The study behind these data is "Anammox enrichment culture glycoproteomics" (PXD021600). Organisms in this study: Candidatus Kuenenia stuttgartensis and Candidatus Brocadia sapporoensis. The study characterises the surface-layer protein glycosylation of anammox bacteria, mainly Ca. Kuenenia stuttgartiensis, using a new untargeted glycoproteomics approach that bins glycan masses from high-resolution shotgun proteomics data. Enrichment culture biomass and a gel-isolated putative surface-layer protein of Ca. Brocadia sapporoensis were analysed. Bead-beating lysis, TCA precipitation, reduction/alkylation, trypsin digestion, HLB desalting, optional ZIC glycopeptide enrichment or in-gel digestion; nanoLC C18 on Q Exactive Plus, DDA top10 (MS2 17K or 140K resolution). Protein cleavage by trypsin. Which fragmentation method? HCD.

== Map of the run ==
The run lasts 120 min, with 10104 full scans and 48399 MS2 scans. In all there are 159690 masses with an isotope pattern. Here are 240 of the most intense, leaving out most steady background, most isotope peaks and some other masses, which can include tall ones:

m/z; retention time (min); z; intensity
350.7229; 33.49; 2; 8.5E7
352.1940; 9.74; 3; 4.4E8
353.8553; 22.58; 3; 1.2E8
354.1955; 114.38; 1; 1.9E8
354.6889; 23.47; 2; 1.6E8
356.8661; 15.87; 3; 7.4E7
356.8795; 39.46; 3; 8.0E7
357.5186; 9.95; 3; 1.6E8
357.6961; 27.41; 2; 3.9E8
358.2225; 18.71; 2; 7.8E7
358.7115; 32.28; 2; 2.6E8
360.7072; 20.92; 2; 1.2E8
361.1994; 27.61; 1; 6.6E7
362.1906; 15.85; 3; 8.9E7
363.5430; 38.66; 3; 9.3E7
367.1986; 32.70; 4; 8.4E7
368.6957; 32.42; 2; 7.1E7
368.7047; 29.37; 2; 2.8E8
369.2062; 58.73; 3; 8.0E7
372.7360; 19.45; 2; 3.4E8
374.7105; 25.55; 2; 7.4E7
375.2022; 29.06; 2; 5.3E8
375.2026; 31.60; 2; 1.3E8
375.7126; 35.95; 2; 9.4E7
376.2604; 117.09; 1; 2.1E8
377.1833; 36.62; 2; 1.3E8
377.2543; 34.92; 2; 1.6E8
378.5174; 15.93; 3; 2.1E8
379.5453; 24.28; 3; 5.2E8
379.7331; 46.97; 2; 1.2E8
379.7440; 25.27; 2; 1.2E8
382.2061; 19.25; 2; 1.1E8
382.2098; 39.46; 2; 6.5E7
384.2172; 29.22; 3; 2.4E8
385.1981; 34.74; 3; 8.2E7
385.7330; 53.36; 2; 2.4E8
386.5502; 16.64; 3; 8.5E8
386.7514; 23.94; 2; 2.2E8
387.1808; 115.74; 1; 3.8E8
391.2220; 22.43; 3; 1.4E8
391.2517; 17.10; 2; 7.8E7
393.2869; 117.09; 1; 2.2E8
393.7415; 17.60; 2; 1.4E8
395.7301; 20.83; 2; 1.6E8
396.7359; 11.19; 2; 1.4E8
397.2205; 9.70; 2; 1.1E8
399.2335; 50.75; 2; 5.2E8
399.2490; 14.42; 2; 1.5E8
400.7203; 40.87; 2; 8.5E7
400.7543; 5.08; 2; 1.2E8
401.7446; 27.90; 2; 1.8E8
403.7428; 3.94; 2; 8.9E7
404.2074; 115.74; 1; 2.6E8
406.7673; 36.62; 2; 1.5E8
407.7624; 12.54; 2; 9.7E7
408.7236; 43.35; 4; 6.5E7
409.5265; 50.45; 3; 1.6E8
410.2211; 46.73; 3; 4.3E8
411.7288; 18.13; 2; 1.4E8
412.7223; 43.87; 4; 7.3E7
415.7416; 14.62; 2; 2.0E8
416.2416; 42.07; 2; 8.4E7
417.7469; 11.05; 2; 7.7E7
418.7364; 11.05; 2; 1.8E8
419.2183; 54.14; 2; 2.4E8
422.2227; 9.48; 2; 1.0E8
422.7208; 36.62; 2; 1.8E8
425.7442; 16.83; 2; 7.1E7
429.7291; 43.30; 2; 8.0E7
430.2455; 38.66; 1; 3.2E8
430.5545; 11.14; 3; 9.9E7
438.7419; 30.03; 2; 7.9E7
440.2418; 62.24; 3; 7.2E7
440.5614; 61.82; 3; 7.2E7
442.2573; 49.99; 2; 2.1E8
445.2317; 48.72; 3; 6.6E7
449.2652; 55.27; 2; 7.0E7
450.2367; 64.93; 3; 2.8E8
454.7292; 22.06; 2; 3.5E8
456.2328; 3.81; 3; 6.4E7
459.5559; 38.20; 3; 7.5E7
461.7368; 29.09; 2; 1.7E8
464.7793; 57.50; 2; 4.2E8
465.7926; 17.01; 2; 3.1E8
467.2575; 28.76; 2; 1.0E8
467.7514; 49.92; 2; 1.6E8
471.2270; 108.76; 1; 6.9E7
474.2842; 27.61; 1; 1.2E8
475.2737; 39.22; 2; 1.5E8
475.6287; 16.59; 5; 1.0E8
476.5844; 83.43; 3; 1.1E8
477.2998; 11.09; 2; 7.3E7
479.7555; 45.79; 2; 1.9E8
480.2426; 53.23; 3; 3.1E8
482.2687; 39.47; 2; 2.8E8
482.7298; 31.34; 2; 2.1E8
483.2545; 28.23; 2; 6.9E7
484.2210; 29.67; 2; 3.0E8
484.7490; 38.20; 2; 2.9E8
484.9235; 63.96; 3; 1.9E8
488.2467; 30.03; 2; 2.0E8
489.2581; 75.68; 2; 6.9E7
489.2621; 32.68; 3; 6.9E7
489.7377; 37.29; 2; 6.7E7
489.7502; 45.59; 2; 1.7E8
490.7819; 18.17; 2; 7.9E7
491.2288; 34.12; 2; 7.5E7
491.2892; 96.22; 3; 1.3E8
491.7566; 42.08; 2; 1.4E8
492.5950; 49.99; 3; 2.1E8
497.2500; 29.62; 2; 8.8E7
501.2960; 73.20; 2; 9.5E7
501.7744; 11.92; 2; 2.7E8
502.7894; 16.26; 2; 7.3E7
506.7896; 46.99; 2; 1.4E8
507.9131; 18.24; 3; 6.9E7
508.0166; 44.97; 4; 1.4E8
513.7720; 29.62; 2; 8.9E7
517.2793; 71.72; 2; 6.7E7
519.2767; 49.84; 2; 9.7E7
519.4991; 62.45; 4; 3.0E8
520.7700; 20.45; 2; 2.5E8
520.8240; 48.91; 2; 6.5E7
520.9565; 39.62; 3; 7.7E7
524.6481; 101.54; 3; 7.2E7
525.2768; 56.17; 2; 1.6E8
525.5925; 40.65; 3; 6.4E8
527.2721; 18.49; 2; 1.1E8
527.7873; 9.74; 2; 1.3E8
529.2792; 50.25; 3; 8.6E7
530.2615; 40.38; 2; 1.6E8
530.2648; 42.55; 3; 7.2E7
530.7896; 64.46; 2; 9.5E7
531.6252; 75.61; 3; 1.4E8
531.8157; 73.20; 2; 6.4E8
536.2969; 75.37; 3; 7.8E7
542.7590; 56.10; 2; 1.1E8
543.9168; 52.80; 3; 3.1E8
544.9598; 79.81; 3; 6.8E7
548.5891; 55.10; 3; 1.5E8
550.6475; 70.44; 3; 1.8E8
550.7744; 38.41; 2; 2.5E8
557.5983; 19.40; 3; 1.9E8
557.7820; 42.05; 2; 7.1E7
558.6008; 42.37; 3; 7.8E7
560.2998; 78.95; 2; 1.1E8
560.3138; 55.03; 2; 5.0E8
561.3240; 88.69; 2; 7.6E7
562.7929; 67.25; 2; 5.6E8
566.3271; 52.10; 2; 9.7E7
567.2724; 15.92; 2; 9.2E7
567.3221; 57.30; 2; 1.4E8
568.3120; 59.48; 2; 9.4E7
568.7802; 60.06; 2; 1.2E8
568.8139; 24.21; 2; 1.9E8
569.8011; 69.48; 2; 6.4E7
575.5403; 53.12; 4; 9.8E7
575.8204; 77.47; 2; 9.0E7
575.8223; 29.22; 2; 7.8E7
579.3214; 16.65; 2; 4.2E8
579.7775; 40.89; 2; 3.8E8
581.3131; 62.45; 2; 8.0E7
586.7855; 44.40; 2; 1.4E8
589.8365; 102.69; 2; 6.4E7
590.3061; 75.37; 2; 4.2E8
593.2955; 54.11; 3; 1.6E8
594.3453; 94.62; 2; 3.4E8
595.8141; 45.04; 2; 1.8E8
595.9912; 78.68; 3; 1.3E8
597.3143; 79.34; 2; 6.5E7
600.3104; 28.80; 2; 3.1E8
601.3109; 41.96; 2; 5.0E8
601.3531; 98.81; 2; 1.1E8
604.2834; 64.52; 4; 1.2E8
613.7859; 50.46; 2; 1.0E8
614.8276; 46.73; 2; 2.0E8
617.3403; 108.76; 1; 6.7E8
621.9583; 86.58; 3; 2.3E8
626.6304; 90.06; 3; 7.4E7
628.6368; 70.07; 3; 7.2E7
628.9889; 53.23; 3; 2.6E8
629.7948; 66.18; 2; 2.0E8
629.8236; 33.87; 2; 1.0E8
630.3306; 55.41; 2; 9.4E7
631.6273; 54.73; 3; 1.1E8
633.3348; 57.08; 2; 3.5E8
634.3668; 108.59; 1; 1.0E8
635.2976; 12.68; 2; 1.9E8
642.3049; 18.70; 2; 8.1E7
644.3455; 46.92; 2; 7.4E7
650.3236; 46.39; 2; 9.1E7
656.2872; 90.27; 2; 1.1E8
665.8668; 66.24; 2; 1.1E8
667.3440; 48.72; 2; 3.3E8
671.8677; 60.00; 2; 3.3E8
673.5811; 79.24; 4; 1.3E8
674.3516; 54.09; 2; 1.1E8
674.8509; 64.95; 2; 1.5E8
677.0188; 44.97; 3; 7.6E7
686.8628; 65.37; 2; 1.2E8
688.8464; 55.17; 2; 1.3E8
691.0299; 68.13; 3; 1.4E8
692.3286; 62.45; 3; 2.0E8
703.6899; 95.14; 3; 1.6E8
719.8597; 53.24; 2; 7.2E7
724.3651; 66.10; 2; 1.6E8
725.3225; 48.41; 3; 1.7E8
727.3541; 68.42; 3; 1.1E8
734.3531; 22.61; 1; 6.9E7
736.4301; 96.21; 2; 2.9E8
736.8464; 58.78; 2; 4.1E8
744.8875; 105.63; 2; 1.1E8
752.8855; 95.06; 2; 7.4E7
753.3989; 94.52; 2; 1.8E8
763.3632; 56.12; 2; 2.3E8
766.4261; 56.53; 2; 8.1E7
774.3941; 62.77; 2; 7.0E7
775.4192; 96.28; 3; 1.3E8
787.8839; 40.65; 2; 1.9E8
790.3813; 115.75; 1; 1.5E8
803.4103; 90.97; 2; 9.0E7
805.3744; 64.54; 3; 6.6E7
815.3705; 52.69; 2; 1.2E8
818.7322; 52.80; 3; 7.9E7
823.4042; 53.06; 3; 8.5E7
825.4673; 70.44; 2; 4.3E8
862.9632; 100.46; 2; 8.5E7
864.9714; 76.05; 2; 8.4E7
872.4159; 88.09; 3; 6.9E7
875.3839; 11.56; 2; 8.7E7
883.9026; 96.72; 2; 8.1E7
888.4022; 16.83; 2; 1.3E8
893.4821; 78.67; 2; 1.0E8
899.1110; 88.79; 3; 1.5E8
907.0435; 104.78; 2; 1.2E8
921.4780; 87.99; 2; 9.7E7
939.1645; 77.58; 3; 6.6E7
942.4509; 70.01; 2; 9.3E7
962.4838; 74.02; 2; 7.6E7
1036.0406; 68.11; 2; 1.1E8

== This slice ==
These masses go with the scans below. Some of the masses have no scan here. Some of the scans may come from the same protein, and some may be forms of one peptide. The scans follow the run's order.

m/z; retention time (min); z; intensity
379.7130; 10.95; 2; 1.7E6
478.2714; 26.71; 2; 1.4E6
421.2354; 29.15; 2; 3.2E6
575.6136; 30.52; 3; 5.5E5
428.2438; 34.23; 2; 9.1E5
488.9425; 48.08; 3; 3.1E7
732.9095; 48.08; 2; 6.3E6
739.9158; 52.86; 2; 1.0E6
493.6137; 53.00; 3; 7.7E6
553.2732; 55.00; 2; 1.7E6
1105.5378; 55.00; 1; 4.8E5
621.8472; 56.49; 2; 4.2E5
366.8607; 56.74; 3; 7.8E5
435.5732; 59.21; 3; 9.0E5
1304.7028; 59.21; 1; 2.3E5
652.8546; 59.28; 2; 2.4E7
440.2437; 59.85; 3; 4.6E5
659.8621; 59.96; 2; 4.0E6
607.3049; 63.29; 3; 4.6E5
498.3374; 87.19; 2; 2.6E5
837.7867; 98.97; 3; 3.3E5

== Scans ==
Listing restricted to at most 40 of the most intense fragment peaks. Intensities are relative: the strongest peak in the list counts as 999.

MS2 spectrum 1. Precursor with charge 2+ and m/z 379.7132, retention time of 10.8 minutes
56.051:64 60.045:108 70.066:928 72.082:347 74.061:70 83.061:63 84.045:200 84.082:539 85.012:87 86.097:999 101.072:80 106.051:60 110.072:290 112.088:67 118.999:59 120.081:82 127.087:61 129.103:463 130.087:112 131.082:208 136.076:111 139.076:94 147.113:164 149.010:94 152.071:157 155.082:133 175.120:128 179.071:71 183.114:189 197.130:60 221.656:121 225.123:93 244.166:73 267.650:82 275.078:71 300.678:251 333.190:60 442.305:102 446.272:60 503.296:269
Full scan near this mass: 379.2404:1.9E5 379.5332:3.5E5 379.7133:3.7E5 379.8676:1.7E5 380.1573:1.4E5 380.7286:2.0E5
Candidate: SAPGLTGR
Posterior probability: 0.99
Source protein: Carbamoyl phosphate synthase small chain (carA, Q1Q2K8, Kuenenia stuttgartiensis)
Ion assignments:
  60.045 a1
  70.066 Imm-P
  74.061 Imm-T
  86.097 Imm-L/I
  112.088 Imm-R-NH3
  127.087 int(PG-CO)
  131.082 a2
  155.082 int(PG)
  175.120 y1
  300.678 y6++
  333.190 y3
  446.272 y4
  503.296 y5

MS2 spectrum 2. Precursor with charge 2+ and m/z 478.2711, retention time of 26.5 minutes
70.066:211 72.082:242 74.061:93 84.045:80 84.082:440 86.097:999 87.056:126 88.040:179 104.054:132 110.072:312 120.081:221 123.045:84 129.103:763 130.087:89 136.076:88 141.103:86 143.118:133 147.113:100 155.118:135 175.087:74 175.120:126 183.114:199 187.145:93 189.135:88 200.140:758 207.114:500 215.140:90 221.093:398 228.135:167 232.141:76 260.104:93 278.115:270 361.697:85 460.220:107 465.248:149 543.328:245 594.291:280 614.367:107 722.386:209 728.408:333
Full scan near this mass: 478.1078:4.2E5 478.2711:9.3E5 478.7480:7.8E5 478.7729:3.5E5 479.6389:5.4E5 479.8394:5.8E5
Candidate: NINAPITGR
Posterior probability: 0.80
Other contenders: another sequence or form (0.20)
Source protein: Lipoyl-binding domain-containing protein (kustc0487, Q1PVI6, Kuenenia stuttgartiensis), if the peptide is right
Ion assignments:
  70.066 Imm-P
  74.061 Imm-T
  86.097 Imm-L/I
  87.056 a1
  175.120 y1
  200.140 a2
  228.135 b2
  232.141 y2
  543.328 y5
  614.367 y6
  728.408 y7

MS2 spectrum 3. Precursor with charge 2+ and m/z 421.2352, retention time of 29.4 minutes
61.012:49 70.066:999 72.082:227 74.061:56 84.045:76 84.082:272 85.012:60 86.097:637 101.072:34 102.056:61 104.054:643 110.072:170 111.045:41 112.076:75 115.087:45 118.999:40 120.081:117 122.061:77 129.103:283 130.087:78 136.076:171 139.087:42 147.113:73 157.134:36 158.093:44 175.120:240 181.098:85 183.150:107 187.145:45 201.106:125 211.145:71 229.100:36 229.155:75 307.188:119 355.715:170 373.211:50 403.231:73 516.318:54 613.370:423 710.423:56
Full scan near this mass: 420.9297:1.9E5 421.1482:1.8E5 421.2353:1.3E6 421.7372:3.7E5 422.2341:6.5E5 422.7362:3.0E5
Candidate: MPPIVER
Posterior probability: 0.99
Source protein: cysteine desulfurase (nifS, Q1PY52, Kuenenia stuttgartiensis)
Ion assignments:
  70.066 Imm-P
  72.082 Imm-V
  84.045 Imm-E-H2O
  86.097 Imm-L/I
  102.056 Imm-E
  104.054 Imm-M
  158.093 y1-NH3
  175.120 y1
  183.150 int(PI-CO)
  201.106 a2
  211.145 int(PI)
  229.100 b2
  307.188 y5++
  355.715 y6++
  403.231 y3
  516.318 y4
  613.370 y5
  710.423 y6

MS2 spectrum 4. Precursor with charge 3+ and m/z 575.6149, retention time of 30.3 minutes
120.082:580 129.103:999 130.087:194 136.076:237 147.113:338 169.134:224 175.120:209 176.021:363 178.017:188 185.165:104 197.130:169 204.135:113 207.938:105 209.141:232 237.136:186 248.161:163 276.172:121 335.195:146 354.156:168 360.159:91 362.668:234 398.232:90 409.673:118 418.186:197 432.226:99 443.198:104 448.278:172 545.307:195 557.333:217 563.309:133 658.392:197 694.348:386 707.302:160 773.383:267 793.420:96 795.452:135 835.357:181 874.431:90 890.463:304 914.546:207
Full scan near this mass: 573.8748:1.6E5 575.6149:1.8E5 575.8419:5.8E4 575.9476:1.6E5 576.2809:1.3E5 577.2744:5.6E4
Candidate: FGHHGGNQPVMDLSTK
Posterior probability: 0.99
Source protein: Carbamoyl phosphate synthase small chain (carA, Q1Q2K8, Kuenenia stuttgartiensis)
Ion assignments:
  120.082 Imm-F
  129.103 y1-H2O
  130.087 y1-NH3
  147.113 y1
  248.161 y2
  335.195 y3
  354.156 b7++
  360.159 int(MDL)
  409.673 b8-NH3++
  418.186 b8++
  443.198 int(PVMD)
  448.278 y4
  563.309 y5
  694.348 y6
  707.302 b7
  793.420 y7
  835.357 b8
  890.463 y8

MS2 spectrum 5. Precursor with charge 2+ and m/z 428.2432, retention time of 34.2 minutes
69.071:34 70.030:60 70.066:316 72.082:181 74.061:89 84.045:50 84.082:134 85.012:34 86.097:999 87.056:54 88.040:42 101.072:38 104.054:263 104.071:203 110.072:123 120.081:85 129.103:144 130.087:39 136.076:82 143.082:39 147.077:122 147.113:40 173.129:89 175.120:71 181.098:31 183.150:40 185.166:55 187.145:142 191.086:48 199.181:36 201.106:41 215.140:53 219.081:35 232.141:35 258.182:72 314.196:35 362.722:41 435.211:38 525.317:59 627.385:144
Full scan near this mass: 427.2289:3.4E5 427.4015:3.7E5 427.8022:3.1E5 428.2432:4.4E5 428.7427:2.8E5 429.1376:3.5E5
Candidate: unassigned

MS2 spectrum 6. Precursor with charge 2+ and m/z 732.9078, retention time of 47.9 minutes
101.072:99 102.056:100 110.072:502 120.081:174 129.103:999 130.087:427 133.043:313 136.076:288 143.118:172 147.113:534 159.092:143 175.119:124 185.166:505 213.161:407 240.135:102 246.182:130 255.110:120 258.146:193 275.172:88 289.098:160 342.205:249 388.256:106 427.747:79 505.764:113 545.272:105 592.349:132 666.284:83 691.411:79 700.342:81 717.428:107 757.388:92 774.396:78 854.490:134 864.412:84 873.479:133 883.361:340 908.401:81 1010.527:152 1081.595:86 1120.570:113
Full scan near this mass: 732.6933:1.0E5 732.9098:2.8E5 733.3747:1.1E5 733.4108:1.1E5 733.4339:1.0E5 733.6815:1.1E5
Candidate: LVEIHVQEGDVVK
Posterior probability: 0.99
Source protein: Lipoyl-binding domain-containing protein (kustc0487, Q1PVI6, Kuenenia stuttgartiensis)
Ion assignments:
  101.072 Imm-Q
  102.056 Imm-E
  110.072 Imm-H
  129.103 y1-H2O
  130.087 y1-NH3
  147.113 y1
  185.166 a2
  213.161 b2
  246.182 y2
  342.205 b3
  505.764 y9++
  592.349 b5
  691.411 b6
  774.396 y7
  873.479 y8
  1010.527 y9
  1120.570 b10

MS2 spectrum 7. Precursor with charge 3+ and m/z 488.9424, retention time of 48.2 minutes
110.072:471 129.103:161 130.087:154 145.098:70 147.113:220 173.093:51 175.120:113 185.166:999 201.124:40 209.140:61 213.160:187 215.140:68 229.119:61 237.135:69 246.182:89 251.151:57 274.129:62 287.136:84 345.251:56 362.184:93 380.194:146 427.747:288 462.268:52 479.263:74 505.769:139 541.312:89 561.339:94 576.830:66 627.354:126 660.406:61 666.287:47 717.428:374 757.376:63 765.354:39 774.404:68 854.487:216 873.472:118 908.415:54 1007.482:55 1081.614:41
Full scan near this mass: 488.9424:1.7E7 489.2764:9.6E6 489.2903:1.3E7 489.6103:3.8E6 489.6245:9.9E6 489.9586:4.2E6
Same neutral mass as scan 6, at another charge and at about the same time. Shared peaks include that scan's b2, y1, y2, y7, y8 and y9++.
Candidate: LVEIHVQEGDVVK
Posterior probability: 0.99
Source protein: Lipoyl-binding domain-containing protein (kustc0487, Q1PVI6, Kuenenia stuttgartiensis)
Ion assignments:
  110.072 Imm-H
  129.103 y1-H2O
  130.087 y1-NH3
  147.113 y1
  185.166 a2
  201.124 int(VE-CO)
  209.140 int(HV-CO)
  213.160 b2
  229.119 int(VE)
  237.135 int(HV)
  246.182 y2
  251.151 int(IH)
  345.251 y3
  362.184 int(EIH-H2O)
  380.194 int(EIH)
  479.263 int(VEIH)
  505.769 y9++
  757.376 y7-NH3
  774.404 y7
  873.472 y8

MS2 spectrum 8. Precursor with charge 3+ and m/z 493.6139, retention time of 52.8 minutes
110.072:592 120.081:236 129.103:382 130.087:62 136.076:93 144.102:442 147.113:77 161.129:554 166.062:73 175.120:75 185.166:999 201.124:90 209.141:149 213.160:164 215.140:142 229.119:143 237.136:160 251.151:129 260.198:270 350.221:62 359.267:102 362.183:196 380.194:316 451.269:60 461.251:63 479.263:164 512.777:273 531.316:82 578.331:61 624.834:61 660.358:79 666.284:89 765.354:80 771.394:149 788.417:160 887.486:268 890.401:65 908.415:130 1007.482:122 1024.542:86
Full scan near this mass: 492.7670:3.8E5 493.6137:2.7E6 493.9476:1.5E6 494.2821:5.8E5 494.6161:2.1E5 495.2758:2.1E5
Candidate: no peptide assigned

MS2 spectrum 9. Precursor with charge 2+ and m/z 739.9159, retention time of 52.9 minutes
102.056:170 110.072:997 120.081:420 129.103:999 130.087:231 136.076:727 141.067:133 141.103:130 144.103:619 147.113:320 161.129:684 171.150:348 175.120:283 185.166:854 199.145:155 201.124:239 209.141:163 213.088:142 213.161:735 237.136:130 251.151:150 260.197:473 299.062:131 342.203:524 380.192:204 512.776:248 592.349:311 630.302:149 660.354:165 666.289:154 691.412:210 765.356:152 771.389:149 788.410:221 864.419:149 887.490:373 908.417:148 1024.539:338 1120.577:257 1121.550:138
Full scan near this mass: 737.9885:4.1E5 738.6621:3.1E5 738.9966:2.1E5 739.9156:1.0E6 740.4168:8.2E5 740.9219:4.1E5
Candidate: unknown

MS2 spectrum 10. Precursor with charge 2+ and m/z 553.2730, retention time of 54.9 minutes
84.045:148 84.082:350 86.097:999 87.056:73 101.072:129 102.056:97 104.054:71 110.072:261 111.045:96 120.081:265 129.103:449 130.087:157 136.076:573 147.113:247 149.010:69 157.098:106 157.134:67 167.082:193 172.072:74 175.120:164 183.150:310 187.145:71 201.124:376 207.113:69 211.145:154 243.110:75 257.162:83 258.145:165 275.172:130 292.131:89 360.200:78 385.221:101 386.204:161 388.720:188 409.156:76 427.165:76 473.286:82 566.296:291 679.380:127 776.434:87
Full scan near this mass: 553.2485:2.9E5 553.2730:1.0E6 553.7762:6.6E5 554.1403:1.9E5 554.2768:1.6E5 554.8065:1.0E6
Candidate: [-17.0265]-QMSPLYQQK
Posterior probability: 0.99
Source protein: cysteine desulfurase (nifS, Q1PY52, Kuenenia stuttgartiensis)
Ion assignments:
  84.045 a1
  84.082 Imm-K-NH3
  86.097 Imm-L/I
  101.072 Imm-Q
  104.054 Imm-M
  129.103 y1-H2O
  130.087 y1-NH3
  136.076 Imm-Y
  147.113 y1
  183.150 int(PL-CO)
  211.145 int(PL)
  257.162 y2-H2O
  258.145 y2-NH3
  275.172 y2
  292.131 int(YQ)
  385.221 y3-H2O
  386.204 y3-NH3
  388.720 y6++
  409.156 b4-H2O
  427.165 b4
  566.296 y4
  679.380 y5
  776.434 y6

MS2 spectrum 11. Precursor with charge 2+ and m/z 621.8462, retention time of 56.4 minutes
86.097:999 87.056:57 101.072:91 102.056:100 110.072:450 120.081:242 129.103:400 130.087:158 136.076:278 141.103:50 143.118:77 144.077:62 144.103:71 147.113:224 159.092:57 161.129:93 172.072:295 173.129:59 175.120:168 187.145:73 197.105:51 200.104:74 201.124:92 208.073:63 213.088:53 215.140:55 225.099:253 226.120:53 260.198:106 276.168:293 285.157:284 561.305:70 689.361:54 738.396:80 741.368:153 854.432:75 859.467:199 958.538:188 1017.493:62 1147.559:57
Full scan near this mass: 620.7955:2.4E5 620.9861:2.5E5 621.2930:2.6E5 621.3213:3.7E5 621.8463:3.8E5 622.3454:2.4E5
Candidate: NGIVGIQGIDTR
Posterior probability: 0.95
Source protein: Carbamoyl phosphate synthase small chain (carA, Q1Q2K8, Kuenenia stuttgartiensis)
Ion assignments:
  86.097 Imm-L/I
  87.056 a1
  101.072 Imm-Q
  144.077 a2
  172.072 b2
  175.120 y1
  276.168 y2
  285.157 b3
  561.305 y5
  689.361 y6
  859.467 y8
  958.538 y9

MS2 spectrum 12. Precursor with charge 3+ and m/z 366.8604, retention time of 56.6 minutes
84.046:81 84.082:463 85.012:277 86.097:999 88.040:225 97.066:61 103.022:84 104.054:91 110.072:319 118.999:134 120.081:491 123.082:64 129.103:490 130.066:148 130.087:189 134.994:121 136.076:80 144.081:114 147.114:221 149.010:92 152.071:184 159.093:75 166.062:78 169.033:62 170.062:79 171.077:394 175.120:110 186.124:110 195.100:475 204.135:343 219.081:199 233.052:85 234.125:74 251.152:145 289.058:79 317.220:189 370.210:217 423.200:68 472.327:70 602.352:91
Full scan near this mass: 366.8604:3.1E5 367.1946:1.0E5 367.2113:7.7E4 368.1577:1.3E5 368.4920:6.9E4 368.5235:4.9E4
Candidate: DMLHDGLLGK
Posterior probability: 0.99
Source protein: cysteine desulfurase (nifS, Q1PY52, Kuenenia stuttgartiensis)
Ion assignments:
  84.082 Imm-K-NH3
  86.097 Imm-L/I
  88.040 a1
  104.054 Imm-M
  110.072 Imm-H
  129.103 y1-H2O
  130.087 y1-NH3
  147.114 y1
  186.124 y2-H2O
  204.135 y2
  219.081 a2
  317.220 y3
  370.210 y7++
  423.200 int(LHDG)
  602.352 y6

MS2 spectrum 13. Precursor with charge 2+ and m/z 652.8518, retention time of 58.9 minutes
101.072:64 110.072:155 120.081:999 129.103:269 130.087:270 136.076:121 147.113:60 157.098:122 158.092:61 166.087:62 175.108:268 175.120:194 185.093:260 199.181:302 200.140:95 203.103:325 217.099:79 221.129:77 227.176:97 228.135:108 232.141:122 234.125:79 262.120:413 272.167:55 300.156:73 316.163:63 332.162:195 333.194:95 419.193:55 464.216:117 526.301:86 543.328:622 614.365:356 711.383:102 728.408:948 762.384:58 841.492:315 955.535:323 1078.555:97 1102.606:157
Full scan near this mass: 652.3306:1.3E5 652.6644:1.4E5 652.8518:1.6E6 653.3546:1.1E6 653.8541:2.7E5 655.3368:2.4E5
Candidate: TTFNINAPITGR
Posterior probability: 0.99
Source protein: Lipoyl-binding domain-containing protein (kustc0487, Q1PVI6, Kuenenia stuttgartiensis)
Ion assignments:
  120.081 Imm-F
  158.092 y1-NH3
  175.108 a2
  175.120 y1
  185.093 b2-H2O
  200.140 int(NI-CO)
  203.103 b2
  228.135 int(NI)
  232.141 y2
  234.125 int(FN-CO)
  262.120 int(FN)
  316.163 y3-NH3
  332.162 b3-H2O
  464.216 b4
  526.301 y5-NH3
  543.328 y5
  614.365 y6
  711.383 y7-NH3
  728.408 y7
  762.384 b7
  841.492 y8
  955.535 y9
  1102.606 y10

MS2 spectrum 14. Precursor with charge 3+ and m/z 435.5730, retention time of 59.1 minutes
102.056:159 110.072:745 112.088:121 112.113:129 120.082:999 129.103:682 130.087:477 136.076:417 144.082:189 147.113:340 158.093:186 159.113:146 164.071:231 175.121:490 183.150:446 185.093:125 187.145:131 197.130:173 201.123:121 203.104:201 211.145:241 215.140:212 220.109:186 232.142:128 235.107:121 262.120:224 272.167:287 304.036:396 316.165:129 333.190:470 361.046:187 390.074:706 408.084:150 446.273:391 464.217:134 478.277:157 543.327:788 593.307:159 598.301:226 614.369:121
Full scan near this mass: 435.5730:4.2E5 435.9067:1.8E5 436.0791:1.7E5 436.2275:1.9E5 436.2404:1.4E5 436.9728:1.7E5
Same neutral mass as scan 13, at another charge and at about the same time. The peaks in common include scan 13's b2, b4, y1, y2, y5 and y6.
Candidate: TTFNINAPITGR
Posterior probability: 0.99
Source protein: Lipoyl-binding domain-containing protein (kustc0487, Q1PVI6, Kuenenia stuttgartiensis)
Ion assignments:
  112.088 Imm-R-NH3
  120.082 Imm-F
  158.093 y1-NH3
  175.121 y1
  185.093 b2-H2O
  203.104 b2
  232.142 y2
  272.167 y5++
  316.165 y3-NH3
  333.190 y3
  446.273 y4
  464.217 b4
  478.277 y9++
  543.327 y5
  614.369 y6

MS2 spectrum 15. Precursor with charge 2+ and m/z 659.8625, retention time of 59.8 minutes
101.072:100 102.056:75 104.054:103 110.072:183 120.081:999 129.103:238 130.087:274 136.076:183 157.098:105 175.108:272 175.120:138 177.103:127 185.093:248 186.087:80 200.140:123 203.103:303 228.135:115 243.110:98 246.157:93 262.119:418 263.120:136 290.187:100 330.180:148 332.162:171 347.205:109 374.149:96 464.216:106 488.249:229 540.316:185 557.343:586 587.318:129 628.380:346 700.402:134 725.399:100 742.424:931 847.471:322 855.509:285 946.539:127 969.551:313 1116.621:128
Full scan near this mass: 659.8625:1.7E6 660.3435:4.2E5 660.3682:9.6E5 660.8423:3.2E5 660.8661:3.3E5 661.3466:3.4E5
Compared with scan 14, this peptide measures about 14.01 Da heavier. The peaks in common include scan 14's b2 and b4. Shifted by that mass: that scan's y2 to 246.157, y3 to 347.205, y5 to 557.343, y6 to 628.380.
Candidate: TTFNINAPITGR[+14.0157]
Posterior probability: 0.70
Other contenders: another sequence or form (0.30)
Source protein: Lipoyl-binding domain-containing protein (kustc0487, Q1PVI6, Kuenenia stuttgartiensis), if the peptide is right
Ion assignments:
  120.081 Imm-F
  175.108 a2
  185.093 b2-H2O
  186.087 int(NA)
  200.140 int(NI-CO)
  203.103 b2
  228.135 int(NI)
  246.157 y2
  262.119 int(FN)
  330.180 y3-NH3
  332.162 b3-H2O
  347.205 y3
  464.216 b4
  540.316 y5-NH3
  557.343 y5
  628.380 y6
  725.399 y7-NH3
  742.424 y7
  855.509 y8
  969.551 y9
  1116.621 y10

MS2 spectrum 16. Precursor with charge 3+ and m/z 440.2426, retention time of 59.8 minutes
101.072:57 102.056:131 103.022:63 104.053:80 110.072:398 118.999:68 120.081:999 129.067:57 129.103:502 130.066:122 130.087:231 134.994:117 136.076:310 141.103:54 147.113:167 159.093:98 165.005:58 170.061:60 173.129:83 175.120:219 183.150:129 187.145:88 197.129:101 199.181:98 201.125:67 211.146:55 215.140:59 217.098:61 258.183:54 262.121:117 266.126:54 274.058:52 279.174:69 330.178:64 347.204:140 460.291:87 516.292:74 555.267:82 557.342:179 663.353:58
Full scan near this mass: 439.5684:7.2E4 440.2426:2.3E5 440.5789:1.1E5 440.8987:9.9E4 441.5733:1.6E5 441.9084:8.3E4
Candidate: no reliable match

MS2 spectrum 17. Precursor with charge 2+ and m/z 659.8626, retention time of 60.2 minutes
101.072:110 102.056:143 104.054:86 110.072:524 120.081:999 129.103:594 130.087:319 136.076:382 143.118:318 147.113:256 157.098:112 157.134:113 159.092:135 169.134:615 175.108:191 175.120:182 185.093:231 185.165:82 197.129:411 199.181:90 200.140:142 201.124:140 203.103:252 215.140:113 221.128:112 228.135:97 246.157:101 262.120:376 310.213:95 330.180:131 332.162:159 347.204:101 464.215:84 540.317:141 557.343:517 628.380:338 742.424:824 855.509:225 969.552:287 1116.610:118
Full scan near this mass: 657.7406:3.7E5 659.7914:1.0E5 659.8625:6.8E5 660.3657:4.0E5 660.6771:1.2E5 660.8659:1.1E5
Relative to scan 14, the neutral mass is about 14.01 Da heavier. Shared peaks include that scan's b2 and b4. Moved by the same mass: that scan's y2 to 246.157, y3 to 347.204, y5 to 557.343, y6 to 628.380.
Candidate: TTFNINAPITGR[+14.0157]
Posterior probability: 0.65
Other contenders: another sequence or form (0.35)
Source protein: Lipoyl-binding domain-containing protein (kustc0487, Q1PVI6, Kuenenia stuttgartiensis), if the peptide is right
Ion assignments:
  120.081 Imm-F
  175.108 a2
  185.093 b2-H2O
  197.129 int(IT-H2O)
  200.140 int(NI-CO)
  203.103 b2
  215.140 int(IT)
  228.135 int(NI)
  246.157 y2
  262.120 int(FN)
  330.180 y3-NH3
  332.162 b3-H2O
  347.204 y3
  464.215 b4
  540.317 y5-NH3
  557.343 y5
  628.380 y6
  742.424 y7
  855.509 y8
  969.552 y9

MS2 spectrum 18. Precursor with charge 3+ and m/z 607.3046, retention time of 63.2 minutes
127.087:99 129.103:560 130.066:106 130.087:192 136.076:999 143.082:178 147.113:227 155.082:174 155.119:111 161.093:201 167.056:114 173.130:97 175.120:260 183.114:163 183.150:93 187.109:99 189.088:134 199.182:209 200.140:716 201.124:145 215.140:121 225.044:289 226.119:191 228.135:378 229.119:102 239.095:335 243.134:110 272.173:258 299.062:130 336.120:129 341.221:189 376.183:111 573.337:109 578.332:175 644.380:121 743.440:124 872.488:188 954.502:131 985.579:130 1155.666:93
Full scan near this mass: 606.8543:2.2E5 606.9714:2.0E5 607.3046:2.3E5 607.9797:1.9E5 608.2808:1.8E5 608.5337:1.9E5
Candidate: STYGDVEITHLNLNDK selected as M+1
Posterior probability: 0.80
Other contenders: another sequence or form (0.20)
Source protein: Carbamoyl phosphate synthase small chain (carA, Q1Q2K8, Kuenenia stuttgartiensis), if the peptide is right
Ion assignments:
  129.103 y1-H2O
  130.087 y1-NH3
  136.076 Imm-Y
  147.113 y1
  161.093 a2
  189.088 b2
  336.120 int(YGD)
  341.221 int(LNL)
  376.183 y3
  954.502 y8

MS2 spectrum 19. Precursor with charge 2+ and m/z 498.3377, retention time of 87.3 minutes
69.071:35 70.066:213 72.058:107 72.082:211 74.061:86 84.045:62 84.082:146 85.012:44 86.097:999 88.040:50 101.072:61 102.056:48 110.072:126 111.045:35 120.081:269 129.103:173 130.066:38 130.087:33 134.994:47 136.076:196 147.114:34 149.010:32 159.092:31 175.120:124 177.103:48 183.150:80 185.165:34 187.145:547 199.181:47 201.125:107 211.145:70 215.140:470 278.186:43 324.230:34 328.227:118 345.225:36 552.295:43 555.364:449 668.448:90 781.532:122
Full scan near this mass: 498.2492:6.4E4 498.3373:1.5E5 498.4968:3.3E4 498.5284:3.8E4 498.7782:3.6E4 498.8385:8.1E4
Candidate: TLLLPILGR
Posterior probability: 0.99
Source protein: Valine--tRNA ligase (valS, Q1Q5P9, Kuenenia stuttgartiensis)
Ion assignments:
  70.066 Imm-P
  74.061 a1
  86.097 Imm-L/I
  175.120 y1
  183.150 int(LP-CO)
  187.145 a2
  211.145 int(LP)
  215.140 b2
  278.186 y5++
  324.230 int(LLP)
  328.227 b3
  345.225 y3
  555.364 y5
  668.448 y6
  781.532 y7

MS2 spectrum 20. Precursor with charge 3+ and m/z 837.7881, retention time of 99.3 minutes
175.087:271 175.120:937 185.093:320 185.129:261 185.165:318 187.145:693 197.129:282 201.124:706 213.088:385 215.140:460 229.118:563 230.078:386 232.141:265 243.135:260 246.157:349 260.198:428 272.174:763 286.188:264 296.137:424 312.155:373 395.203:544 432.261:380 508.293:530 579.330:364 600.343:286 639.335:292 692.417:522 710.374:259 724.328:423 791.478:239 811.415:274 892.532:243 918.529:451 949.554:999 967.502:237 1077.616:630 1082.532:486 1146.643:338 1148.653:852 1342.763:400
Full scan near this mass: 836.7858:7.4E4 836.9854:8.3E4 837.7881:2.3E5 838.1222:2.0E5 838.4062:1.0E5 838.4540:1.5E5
Candidate: ASHVIMATGVDPALAQGTVLFSIGR
Posterior probability: 0.99
Source protein: cysteine desulfurase (nifS, Q1PY52, Kuenenia stuttgartiensis)
Ion assignments:
  175.120 y1
  185.093 int(DP-CO)
  185.129 int(AL)
  201.124 int(TV)
  213.088 int(DP)
  232.141 y2
  296.137 b3
  312.155 int(VDP)
  395.203 b4
  432.261 y4
  508.293 b5
  579.330 y5
  639.335 b6
  692.417 y6
  710.374 b7
  791.478 y7
  811.415 b8
  892.532 y8
  949.554 y9
  967.502 b10
  1077.616 y10
  1082.532 b11
  1148.653 y11

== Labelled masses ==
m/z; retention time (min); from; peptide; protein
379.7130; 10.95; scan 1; SAPGLTGR; carA
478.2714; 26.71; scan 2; NINAPITGR (uncertain); Lipoyl-binding domain-containing protein (Q1PVI6), if the peptide is right
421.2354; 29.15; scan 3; MPPIVER; nifS
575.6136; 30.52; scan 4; FGHHGGNQPVMDLSTK; carA
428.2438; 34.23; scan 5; unknown; -
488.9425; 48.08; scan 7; LVEIHVQEGDVVK; Lipoyl-binding domain-containing protein (Q1PVI6)
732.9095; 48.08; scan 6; LVEIHVQEGDVVK; Lipoyl-binding domain-containing protein (Q1PVI6)
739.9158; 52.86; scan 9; unknown; -
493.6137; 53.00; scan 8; unknown; -
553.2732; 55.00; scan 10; [-17.0265]-QMSPLYQQK; nifS
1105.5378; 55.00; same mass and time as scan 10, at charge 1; [-17.0265]-QMSPLYQQK; nifS
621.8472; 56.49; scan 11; NGIVGIQGIDTR; carA
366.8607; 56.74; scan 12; DMLHDGLLGK; nifS
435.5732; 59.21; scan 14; TTFNINAPITGR; Lipoyl-binding domain-containing protein (Q1PVI6)
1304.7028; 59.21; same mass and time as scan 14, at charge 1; TTFNINAPITGR; Lipoyl-binding domain-containing protein (Q1PVI6)
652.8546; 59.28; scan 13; TTFNINAPITGR; Lipoyl-binding domain-containing protein (Q1PVI6)
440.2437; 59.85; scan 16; unknown; -
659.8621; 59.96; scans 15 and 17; TTFNINAPITGR[+14.0157] (uncertain); Lipoyl-binding domain-containing protein (Q1PVI6), if the peptide is right
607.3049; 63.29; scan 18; STYGDVEITHLNLNDK selected as M+1 (uncertain); carA, if the peptide is right
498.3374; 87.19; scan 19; TLLLPILGR; valS
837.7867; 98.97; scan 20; ASHVIMATGVDPALAQGTVLFSIGR; nifS

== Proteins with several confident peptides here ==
- Scans 1, 4 and 11: 3 peptides of Carbamoyl phosphate synthase small chain (carA, Q1Q2K8, Kuenenia stuttgartiensis). These scans cover residues 106-117, 149-156 and 278-293 of its 373 residues. Scan 18 may belong here too.
- Scans 3, 10, 12 and 20: 4 peptides of cysteine desulfurase (nifS, Q1PY52, Kuenenia stuttgartiensis). These scans cover residues 269-278, 332-356, 370-376 and 379-387 of its 387 residues.
- Scans 6, 7, 13 and 14: 2 peptides of Lipoyl-binding domain-containing protein (kustc0487, Q1PVI6, Kuenenia stuttgartiensis). These scans cover residues 163-187 of its 216 residues. Scans 2, 15 and 17 may belong here too.